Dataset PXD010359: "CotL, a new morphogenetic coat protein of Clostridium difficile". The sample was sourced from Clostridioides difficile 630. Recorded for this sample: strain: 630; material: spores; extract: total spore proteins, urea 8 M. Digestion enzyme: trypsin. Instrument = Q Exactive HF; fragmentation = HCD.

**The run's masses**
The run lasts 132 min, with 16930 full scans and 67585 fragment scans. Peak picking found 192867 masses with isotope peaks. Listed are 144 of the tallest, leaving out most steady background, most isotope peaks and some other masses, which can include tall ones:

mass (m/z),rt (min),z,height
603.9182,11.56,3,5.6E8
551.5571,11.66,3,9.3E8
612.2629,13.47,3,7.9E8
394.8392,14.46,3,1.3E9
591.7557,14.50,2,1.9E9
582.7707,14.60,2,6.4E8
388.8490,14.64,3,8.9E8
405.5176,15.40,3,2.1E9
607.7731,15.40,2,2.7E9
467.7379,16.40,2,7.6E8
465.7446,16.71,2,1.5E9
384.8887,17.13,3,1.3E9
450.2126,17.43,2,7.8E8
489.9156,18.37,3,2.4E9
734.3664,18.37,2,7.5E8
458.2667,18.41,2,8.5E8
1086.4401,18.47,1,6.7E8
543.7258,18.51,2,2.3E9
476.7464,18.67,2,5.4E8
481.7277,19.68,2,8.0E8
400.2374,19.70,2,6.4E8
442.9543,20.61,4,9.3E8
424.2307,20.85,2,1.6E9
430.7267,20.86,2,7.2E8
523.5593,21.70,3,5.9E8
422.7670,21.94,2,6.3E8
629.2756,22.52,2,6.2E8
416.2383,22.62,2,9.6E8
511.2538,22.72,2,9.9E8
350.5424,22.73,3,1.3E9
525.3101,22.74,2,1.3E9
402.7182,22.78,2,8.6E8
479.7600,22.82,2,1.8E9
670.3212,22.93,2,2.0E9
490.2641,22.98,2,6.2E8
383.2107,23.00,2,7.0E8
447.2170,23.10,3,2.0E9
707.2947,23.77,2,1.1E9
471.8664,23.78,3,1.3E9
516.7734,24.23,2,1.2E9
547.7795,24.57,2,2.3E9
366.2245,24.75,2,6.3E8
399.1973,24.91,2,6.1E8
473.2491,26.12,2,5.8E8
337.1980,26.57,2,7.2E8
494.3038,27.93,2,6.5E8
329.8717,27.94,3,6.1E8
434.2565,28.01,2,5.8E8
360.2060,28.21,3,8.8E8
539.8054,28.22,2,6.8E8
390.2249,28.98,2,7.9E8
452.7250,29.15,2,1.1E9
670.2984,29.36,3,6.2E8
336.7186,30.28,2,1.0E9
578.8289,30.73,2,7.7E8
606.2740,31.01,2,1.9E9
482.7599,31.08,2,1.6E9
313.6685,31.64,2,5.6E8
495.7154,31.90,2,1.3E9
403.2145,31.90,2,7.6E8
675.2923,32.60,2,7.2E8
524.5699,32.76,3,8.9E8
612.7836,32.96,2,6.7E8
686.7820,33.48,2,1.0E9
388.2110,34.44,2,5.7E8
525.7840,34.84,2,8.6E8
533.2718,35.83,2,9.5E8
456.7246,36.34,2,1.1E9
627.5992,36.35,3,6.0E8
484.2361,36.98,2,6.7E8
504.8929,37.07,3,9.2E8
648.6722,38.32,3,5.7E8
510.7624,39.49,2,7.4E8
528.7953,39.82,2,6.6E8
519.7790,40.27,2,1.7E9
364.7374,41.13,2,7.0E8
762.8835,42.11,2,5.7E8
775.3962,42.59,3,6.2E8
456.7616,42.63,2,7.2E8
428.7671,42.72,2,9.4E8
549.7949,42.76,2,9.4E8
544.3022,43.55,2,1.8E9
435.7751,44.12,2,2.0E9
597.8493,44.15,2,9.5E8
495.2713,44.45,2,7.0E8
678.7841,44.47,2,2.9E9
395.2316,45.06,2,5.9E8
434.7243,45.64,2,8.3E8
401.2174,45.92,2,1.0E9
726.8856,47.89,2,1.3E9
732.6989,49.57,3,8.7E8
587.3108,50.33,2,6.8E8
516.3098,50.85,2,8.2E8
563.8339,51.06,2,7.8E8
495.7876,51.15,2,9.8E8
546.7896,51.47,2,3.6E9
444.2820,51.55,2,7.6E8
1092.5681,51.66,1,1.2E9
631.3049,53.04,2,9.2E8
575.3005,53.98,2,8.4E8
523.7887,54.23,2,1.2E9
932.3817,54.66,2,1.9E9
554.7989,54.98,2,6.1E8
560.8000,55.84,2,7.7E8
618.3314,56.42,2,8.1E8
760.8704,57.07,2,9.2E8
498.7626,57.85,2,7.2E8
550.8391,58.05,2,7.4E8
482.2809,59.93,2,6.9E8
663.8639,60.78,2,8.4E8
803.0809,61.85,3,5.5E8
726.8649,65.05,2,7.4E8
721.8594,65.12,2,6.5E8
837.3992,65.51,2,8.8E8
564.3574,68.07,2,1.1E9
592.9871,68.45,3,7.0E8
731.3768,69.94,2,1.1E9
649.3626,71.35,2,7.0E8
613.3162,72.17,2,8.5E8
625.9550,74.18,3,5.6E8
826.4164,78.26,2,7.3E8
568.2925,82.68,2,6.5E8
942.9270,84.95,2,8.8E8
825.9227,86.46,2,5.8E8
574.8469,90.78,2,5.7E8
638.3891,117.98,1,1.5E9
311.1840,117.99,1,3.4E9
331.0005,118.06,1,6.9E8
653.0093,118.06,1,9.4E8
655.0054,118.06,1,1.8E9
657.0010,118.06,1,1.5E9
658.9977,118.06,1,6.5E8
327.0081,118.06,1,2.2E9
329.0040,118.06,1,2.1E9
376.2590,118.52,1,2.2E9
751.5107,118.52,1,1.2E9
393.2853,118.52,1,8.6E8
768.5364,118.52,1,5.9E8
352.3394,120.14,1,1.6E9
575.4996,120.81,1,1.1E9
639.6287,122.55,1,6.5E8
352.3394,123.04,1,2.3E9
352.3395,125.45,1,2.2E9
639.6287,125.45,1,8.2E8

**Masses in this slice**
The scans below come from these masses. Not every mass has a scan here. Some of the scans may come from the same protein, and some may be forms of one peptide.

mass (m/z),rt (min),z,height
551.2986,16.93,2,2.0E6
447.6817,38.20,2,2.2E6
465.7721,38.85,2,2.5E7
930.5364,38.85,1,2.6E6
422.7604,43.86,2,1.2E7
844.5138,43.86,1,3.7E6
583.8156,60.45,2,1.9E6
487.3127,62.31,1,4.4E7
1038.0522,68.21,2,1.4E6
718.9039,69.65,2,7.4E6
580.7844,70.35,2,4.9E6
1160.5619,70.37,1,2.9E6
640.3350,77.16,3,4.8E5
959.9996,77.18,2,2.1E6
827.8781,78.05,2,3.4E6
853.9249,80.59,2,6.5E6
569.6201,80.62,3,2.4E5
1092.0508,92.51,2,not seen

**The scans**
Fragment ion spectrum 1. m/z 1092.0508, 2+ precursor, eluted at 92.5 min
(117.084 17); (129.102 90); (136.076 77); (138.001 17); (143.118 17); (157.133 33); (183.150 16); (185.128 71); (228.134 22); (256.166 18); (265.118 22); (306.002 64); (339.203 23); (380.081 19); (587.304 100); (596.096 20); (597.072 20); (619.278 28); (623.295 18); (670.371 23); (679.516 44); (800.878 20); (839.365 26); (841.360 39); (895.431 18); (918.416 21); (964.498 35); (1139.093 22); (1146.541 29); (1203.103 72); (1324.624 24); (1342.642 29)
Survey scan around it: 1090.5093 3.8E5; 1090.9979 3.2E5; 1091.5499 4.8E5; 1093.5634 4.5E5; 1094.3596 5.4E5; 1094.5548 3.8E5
Call: no confident match

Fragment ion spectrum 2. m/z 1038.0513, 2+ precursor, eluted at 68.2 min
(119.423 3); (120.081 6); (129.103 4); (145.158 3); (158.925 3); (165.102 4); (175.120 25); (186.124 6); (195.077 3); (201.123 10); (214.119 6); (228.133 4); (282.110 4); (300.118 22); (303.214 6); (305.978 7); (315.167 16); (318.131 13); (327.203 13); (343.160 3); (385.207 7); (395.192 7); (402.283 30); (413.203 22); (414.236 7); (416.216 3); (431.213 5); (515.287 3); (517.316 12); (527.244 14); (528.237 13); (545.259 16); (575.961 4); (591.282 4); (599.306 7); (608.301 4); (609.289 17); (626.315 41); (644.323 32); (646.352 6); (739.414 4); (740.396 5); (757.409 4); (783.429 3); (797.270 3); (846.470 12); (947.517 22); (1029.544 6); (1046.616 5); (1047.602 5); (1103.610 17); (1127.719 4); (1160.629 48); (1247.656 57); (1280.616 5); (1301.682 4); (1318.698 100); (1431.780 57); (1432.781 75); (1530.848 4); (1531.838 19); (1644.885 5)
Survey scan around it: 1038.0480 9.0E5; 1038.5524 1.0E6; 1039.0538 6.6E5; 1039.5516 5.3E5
Call: ETSLNVIASGGVTSIEDVKR - confident, 99%
Ion assignments: 175.120 y1 +R, 303.214 y2 +K, 402.283 y3 +V, 517.316 y4 +D, 646.352 y5 +E, 846.470 y7 +SI, 947.517 y8 +T, 1103.610 y10 +GV, 1160.629 y11 +G, 1247.656 y12 +S, 1318.698 y13 +A, 1431.780 y14 +I, 1530.848 y15 +V, 1644.885 y16 +N, 318.131 b3 +ETS, 431.213 b4 +L, 545.259 b5 +N, 644.323 b6 +V, 757.409 b7 +I, 1301.682 y13-NH3, 300.118 b3-H2O, 413.203 b4-H2O, 527.244 b5-H2O, 528.237 b5-NH3, 626.315 b6-H2O, 1029.544 p-NH3++, 186.124 int(NV-CO), 201.123 int(SL), 214.119 int(NV), 228.133 int(LN), 315.167 int(SLN), 327.203 int(LNV), 414.236 int(SLNV), 416.216 int(TSLN), 1432.781 y14 iso1

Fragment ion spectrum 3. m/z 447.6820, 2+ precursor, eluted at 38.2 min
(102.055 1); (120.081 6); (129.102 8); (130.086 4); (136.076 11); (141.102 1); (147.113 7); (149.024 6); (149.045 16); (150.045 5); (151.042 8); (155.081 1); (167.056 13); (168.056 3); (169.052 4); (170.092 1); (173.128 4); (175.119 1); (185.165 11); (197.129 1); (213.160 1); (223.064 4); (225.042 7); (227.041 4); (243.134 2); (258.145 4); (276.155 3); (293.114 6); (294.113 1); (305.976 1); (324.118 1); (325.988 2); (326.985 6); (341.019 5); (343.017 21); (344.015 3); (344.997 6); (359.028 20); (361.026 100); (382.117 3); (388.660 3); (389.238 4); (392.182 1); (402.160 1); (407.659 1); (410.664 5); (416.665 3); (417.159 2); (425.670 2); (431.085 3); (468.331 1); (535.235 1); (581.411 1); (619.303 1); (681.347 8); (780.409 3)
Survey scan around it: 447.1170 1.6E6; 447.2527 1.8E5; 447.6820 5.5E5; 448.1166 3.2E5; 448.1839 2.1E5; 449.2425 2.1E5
Call: none found

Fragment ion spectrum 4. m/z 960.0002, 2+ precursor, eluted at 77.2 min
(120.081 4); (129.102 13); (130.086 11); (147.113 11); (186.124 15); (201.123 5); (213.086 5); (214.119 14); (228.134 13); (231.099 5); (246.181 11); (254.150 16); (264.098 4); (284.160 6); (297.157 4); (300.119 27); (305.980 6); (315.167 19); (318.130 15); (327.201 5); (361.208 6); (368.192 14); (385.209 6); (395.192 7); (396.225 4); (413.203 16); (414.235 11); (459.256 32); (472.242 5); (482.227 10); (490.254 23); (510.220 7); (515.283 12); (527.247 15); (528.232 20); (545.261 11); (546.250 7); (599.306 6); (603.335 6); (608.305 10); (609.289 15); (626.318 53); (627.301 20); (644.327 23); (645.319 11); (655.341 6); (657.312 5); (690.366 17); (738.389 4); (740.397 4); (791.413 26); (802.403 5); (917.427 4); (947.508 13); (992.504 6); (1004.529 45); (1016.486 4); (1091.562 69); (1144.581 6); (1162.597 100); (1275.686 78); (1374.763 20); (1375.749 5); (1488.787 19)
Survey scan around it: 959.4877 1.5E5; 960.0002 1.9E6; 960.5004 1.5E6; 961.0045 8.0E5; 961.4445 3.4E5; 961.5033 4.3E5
Compared with scan 2, the neutral mass is about 156.10 Da lighter. The peaks in common include that scan's b3, b5 and b6. Shifted by that mass: that scan's y2 to 147.113 (y1 here), y3 to 246.181 (y2 here), y4 to 361.208 (y3 here), y5 to 490.254 (y4 here), y7 to 690.366 (y6 here).
Call: ETSLNVIASGGVTSIEDVK - confident, 99%
Ion assignments: 147.113 y1 +K, 246.181 y2 +V, 361.208 y3 +D, 490.254 y4 +E, 603.335 y5 +I, 690.366 y6 +S, 791.413 y7 +T, 947.508 y9 +GV, 1004.529 y10 +G, 1091.562 y11 +S, 1162.597 y12 +A, 1275.686 y13 +I, 1374.763 y14 +V, 1488.787 y15 +N, 231.099 b2 +ET, 318.130 b3 +S, 545.261 b5 +LN, 644.327 b6 +V, 129.102 y1-H2O, 130.086 y1-NH3, 472.242 y4-H2O, 1144.581 y12-H2O, 213.086 b2-H2O, 300.119 b3-H2O, 413.203 b4-H2O, 527.247 b5-H2O, 528.232 b5-NH3, 626.318 b6-H2O, 627.301 b6-NH3, 740.397 b7-NH3, 186.124 int(NV-CO), 201.123 int(SL), 214.119 int(NV), 228.134 int(LN), 297.157 int(SLN-H2O), 315.167 int(SLN), 327.201 int(LNV), 414.235 int(SLNV)

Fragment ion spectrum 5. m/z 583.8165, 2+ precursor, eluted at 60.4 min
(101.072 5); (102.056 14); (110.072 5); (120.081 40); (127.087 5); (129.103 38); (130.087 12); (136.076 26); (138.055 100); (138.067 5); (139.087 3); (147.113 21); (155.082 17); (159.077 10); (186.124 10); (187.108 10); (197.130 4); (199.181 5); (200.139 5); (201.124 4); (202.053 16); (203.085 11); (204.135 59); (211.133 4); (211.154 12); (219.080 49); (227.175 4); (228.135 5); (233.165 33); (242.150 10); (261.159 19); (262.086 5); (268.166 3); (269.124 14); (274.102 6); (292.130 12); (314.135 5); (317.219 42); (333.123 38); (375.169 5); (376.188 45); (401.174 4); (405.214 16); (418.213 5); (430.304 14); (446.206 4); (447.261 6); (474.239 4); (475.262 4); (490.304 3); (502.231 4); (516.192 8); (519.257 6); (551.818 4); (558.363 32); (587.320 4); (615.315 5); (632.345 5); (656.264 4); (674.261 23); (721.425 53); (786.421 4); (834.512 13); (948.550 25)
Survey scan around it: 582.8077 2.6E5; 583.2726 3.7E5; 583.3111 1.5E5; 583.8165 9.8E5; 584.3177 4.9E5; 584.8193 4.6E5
Call: AM[+15.9949]NLYGAIIGK - confident, 99%
Ion assignments: 147.113 y1 +K, 204.135 y2 +G, 317.219 y3 +I, 430.304 y4 +I, 558.363 y6 +GA, 721.425 y7 +Y, 834.512 y8 +L, 948.550 y9 +N, 219.080 b2 +AM[+15.9949], 333.123 b3 +N, 446.206 b4 +L, 129.103 y1-H2O, 130.087 y1-NH3, 186.124 y2-H2O, 187.108 y2-NH3, 155.082 b2-CH4SO, 269.124 b3-CH4SO, 786.421 b8-CH4SO, 418.213 a4, 551.818 p-CH4SO++, 199.181 int(II-CO), 200.139 int(NL-CO), 227.175 int(II), 228.135 int(NL), 242.150 int(GAI), 262.086 int(M[+15.9949]N), 292.130 int(YGA), 375.169 int(M[+15.9949]NL), 405.214 int(LYGA), 136.076 immonium Y

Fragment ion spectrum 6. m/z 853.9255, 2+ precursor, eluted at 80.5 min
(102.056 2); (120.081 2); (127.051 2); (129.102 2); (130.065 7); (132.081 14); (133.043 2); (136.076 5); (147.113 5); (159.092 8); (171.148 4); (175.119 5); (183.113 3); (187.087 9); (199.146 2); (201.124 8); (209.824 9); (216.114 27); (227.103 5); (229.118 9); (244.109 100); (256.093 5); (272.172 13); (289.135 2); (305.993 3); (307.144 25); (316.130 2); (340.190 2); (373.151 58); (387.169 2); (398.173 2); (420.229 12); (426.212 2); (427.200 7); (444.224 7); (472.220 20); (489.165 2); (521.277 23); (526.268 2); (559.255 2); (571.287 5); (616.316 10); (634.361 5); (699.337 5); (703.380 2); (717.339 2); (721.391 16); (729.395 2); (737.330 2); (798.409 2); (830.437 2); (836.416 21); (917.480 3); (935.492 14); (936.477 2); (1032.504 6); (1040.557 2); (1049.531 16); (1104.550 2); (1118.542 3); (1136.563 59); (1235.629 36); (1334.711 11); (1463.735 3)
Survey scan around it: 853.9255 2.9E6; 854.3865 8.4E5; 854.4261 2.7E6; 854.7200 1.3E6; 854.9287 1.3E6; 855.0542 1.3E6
Call: GWEVVSNVDSLTLC[+57.0215]K - confident, 99%
Ion assignments: 147.113 y1 +K, 307.144 y2 +C[+57.0215], 420.229 y3 +L, 521.277 y4 +T, 634.361 y5 +L, 721.391 y6 +S, 836.416 y7 +D, 935.492 y8 +V, 1049.531 y9 +N, 1136.563 y10 +S, 1235.629 y11 +V, 1334.711 y12 +V, 1463.735 y13 +E, 244.109 b2 +GW, 373.151 b3 +E, 472.220 b4 +V, 571.287 b5 +V, 129.102 y1-H2O, 289.135 y2-H2O, 703.380 y6-H2O, 917.480 y8-H2O, 1032.504 y9-NH3, 216.114 a2, 444.224 a4, 171.148 int(VV-CO), 183.113 int(SL-H2O), 199.146 int(VV), 201.124 int(SL), 229.118 int(EV), 316.130 int(WE), 102.056 immonium E, 133.043 immonium C(cam), 159.092 immonium W

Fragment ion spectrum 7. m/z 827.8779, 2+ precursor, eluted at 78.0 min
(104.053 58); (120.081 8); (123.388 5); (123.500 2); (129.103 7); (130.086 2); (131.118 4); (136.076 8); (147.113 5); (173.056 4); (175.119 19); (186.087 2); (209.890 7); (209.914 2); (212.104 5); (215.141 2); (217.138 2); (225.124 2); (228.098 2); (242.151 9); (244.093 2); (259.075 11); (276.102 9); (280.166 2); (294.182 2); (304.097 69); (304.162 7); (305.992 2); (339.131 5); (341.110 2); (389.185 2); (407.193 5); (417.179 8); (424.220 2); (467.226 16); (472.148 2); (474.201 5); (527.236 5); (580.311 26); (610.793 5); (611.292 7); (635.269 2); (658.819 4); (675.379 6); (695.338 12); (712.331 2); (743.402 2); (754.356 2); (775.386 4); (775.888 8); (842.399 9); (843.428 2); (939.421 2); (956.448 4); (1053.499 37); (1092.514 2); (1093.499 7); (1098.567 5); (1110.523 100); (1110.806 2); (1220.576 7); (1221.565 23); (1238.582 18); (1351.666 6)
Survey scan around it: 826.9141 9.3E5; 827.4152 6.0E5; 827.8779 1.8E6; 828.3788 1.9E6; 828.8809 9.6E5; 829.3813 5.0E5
Call: DGMLQGPNFDIYER - confident, 99%
Ion assignments: 175.119 y1 +R, 304.162 y2 +E, 467.226 y3 +Y, 580.311 y4 +I, 695.338 y5 +D, 842.399 y6 +F, 956.448 y7 +N, 1053.499 y8 +P, 1110.523 y9 +G, 1238.582 y10 +Q, 1351.666 y11 +L, 173.056 b2 +DG, 304.097 b3 +M, 417.179 b4 +L, 939.421 y7-NH3, 1092.514 y9-H2O, 1093.499 y9-NH3, 1220.576 y10-H2O, 1221.565 y10-NH3, 610.793 y10-H2O++, 276.102 a3, 389.185 a4, 186.087 int(QG), 212.104 int(PN), 242.151 int(LQ), 474.201 int(PNFD), 104.053 immonium M, 120.081 immonium F, 136.076 immonium Y, 611.292 y10-H2O++ iso1

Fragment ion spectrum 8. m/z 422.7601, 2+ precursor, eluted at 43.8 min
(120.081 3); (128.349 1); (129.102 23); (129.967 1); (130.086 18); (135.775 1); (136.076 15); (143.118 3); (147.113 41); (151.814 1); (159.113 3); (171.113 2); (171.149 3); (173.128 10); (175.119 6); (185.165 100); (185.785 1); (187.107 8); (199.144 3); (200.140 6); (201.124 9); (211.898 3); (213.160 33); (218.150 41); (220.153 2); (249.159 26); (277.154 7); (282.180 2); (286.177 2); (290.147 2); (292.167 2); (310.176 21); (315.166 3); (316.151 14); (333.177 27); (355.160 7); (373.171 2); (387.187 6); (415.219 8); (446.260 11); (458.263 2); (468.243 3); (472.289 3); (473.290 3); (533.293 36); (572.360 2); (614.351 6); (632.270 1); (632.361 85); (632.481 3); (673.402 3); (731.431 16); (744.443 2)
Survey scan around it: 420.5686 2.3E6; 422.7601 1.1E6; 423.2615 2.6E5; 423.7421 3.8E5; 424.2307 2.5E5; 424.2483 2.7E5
Call: IVVSIDAK - confident, 99%
Ion assignments: 147.113 y1 +K, 218.150 y2 +A, 333.177 y3 +D, 446.260 y4 +I, 533.293 y5 +S, 632.361 y6 +V, 731.431 y7 +V, 213.160 b2 +IV, 129.102 y1-H2O, 130.086 y1-NH3, 200.140 y2-H2O, 201.124 y2-NH3, 315.166 y3-H2O, 316.151 y3-NH3, 614.351 y6-H2O, 185.165 a2, 159.113 int(VS-CO), 171.149 int(VV-CO), 187.107 int(VS), 199.144 int(VV), 286.177 int(VVS), 387.187 int(SIDA), 415.219 int(VSID)

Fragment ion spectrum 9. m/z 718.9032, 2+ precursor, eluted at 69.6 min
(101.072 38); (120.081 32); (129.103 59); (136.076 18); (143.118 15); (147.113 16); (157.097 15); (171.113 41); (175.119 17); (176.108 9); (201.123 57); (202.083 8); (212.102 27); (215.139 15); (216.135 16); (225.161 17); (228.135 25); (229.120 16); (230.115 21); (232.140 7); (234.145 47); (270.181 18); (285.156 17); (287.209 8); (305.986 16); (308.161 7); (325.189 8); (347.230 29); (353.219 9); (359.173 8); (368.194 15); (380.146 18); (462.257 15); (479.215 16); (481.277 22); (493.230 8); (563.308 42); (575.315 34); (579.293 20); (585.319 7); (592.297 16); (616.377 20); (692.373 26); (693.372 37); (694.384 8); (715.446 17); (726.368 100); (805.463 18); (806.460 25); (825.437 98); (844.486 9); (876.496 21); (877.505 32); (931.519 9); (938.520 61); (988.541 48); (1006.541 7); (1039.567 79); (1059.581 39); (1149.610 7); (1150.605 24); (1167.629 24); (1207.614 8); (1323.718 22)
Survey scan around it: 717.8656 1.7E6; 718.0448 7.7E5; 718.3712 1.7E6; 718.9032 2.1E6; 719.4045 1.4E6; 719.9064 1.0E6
Call: IGVQTIVYTDISK - confident, 99%
Ion assignments: 147.113 y1 +K, 234.145 y2 +S, 347.230 y3 +I, 462.257 y4 +D, 563.308 y5 +T, 726.368 y6 +Y, 825.437 y7 +V, 938.520 y8 +I, 1039.567 y9 +T, 1167.629 y10 +Q, 1323.718 y12 +GV, 171.113 b2 +IG, 270.181 b3 +V, 129.103 y1-H2O, 216.135 y2-H2O, 1149.610 y10-H2O, 1150.605 y10-NH3, 575.315 y10-H2O++, 481.277 b5-H2O, 143.118 a2, 157.097 int(GV), 201.123 int(IS), 212.102 int(QT-H2O), 215.139 int(TI), 228.135 int(VQ), 229.120 int(DI), 230.115 int(QT), 285.156 int(GVQ), 380.146 int(YTD), 479.215 int(VYTD), 493.230 int(YTDI), 101.072 immonium Q, 136.076 immonium Y

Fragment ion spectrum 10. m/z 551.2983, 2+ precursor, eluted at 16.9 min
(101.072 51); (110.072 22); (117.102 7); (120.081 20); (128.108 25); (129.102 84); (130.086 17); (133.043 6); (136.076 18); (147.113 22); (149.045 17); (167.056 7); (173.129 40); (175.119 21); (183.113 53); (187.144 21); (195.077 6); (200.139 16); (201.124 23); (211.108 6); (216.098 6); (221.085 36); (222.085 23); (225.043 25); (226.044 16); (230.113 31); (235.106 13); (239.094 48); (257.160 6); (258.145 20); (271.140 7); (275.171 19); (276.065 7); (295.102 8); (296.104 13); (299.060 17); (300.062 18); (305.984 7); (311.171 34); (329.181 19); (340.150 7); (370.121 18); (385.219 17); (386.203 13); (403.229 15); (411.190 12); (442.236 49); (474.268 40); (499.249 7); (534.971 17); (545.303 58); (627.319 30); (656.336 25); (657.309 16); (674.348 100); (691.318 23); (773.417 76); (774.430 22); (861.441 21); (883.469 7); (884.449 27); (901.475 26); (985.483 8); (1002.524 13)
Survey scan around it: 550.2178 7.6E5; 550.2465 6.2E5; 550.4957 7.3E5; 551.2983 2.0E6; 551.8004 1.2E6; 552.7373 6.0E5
Call: VTQVEAAQQK - confident, 99%
Ion assignments: 147.113 y1 +K, 275.171 y2 +Q, 403.229 y3 +Q, 474.268 y4 +A, 545.303 y5 +A, 674.348 y6 +E, 773.417 y7 +V, 901.475 y8 +Q, 1002.524 y9 +T, 201.124 b2 +VT, 329.181 b3 +Q, 129.102 y1-H2O, 130.086 y1-NH3, 257.160 y2-H2O, 258.145 y2-NH3, 385.219 y3-H2O, 386.203 y3-NH3, 656.336 y6-H2O, 883.469 y8-H2O, 884.449 y8-NH3, 442.236 y8-H2O++, 183.113 b2-H2O, 311.171 b3-H2O, 173.129 a2, 230.113 int(TQ), 271.140 int(AAQ), 101.072 immonium Q

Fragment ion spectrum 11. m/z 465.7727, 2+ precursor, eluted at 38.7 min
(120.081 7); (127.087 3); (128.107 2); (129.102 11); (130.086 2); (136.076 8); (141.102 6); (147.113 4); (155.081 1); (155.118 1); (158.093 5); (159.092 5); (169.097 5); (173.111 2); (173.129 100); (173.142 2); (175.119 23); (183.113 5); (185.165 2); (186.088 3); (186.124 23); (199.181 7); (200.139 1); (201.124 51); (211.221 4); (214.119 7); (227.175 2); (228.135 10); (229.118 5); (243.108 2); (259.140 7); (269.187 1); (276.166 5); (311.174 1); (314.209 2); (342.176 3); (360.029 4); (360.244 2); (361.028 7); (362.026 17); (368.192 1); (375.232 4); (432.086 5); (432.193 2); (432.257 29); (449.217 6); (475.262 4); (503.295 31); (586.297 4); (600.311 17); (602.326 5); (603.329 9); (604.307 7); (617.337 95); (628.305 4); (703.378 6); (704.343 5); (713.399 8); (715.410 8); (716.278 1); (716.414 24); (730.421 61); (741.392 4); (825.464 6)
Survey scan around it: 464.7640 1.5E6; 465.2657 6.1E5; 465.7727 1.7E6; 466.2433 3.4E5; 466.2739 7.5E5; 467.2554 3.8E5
Call: SLINAGVTR - confident, 99%
Ion assignments: 175.119 y1 +R, 276.166 y2 +T, 375.232 y3 +V, 432.257 y4 +G, 503.295 y5 +A, 617.337 y6 +N, 730.421 y7 +I, 201.124 b2 +SL, 314.209 b3 +I, 158.093 y1-NH3, 259.140 y2-NH3, 600.311 y6-NH3, 713.399 y7-NH3, 183.113 b2-H2O, 173.129 a2, 186.088 int(NA), 199.181 int(LI-CO), 200.139 int(IN-CO), 227.175 int(LI), 228.135 int(IN), 243.108 int(NAG), 342.176 int(NAGV)

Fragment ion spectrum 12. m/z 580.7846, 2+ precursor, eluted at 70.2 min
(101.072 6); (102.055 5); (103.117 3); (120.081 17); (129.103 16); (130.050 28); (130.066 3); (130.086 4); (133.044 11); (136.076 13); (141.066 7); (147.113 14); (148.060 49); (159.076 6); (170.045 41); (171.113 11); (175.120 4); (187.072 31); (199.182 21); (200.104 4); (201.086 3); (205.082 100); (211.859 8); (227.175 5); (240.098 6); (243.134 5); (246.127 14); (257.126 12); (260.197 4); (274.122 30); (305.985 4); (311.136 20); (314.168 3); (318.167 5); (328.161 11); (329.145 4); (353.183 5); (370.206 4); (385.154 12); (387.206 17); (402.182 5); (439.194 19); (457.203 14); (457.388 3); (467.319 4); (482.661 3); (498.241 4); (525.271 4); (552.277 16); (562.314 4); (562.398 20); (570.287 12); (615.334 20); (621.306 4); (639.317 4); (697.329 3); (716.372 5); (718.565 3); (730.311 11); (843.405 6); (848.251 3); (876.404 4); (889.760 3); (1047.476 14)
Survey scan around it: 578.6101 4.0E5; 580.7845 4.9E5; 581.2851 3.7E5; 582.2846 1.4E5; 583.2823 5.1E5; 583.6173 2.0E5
Call: EAQQLC[+57.0215]LLGE - confident, 99%
Ion assignments: 148.060 y1 +E, 205.082 y2 +G, 318.167 y3 +L, 201.086 b2 +EA, 329.145 b3 +Q, 457.203 b4 +Q, 570.287 b5 +L, 730.311 b6 +C[+57.0215], 843.405 b7 +L, 130.050 y1-H2O, 187.072 y2-H2O, 311.136 b3-H2O, 439.194 b4-H2O, 552.277 b5-H2O, 102.055 a1, 171.113 int(LG), 199.182 int(LL-CO), 200.104 int(AQ), 227.175 int(LL), 246.127 int(LC[+57.0215]-CO), 257.126 int(QQ), 274.122 int(LC[+57.0215]), 328.161 int(AQQ), 370.206 int(QQL), 387.206 int(LC[+57.0215]L), 402.182 int(QLC[+57.0215]), 101.072 immonium Q, 133.044 immonium C(cam)

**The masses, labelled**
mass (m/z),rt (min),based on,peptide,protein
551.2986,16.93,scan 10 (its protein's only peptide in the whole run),VTQVEAAQQK,fliG (rests on one peptide)
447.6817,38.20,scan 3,unknown,-
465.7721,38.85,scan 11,SLINAGVTR,hisA
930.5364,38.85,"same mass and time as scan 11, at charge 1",SLINAGVTR,hisA
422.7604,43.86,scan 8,IVVSIDAK,hisA
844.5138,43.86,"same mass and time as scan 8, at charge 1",IVVSIDAK,hisA
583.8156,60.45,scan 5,AM[+15.9949]NLYGAIIGK,hisA
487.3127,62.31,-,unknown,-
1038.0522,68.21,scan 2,ETSLNVIASGGVTSIEDVKR,hisA
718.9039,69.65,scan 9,IGVQTIVYTDISK,hisA
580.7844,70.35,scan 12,EAQQLC[+57.0215]LLGE,hisA
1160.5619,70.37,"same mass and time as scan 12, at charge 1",EAQQLC[+57.0215]LLGE,hisA
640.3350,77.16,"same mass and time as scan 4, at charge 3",ETSLNVIASGGVTSIEDVK,hisA
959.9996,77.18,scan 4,ETSLNVIASGGVTSIEDVK,hisA
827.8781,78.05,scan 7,DGMLQGPNFDIYER,hisA
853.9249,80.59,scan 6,GWEVVSNVDSLTLC[+57.0215]K,hisA
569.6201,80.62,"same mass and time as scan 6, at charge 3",GWEVVSNVDSLTLC[+57.0215]K,hisA
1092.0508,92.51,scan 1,unknown,-

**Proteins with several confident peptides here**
- Scans 2, 4, 5, 6, 7, 8, 9, 11 and 12: 9 peptides of 1-(5-phosphoribosyl)-5-[(5-phosphoribosylamino)methylideneamino] imidazole-4-carboxamide isomerase (hisA, Q18C71). These scans cover residues 91-99, 124-131, 139-153, 158-184, 188-207, 210-220 and 231-240 of its 240 residues.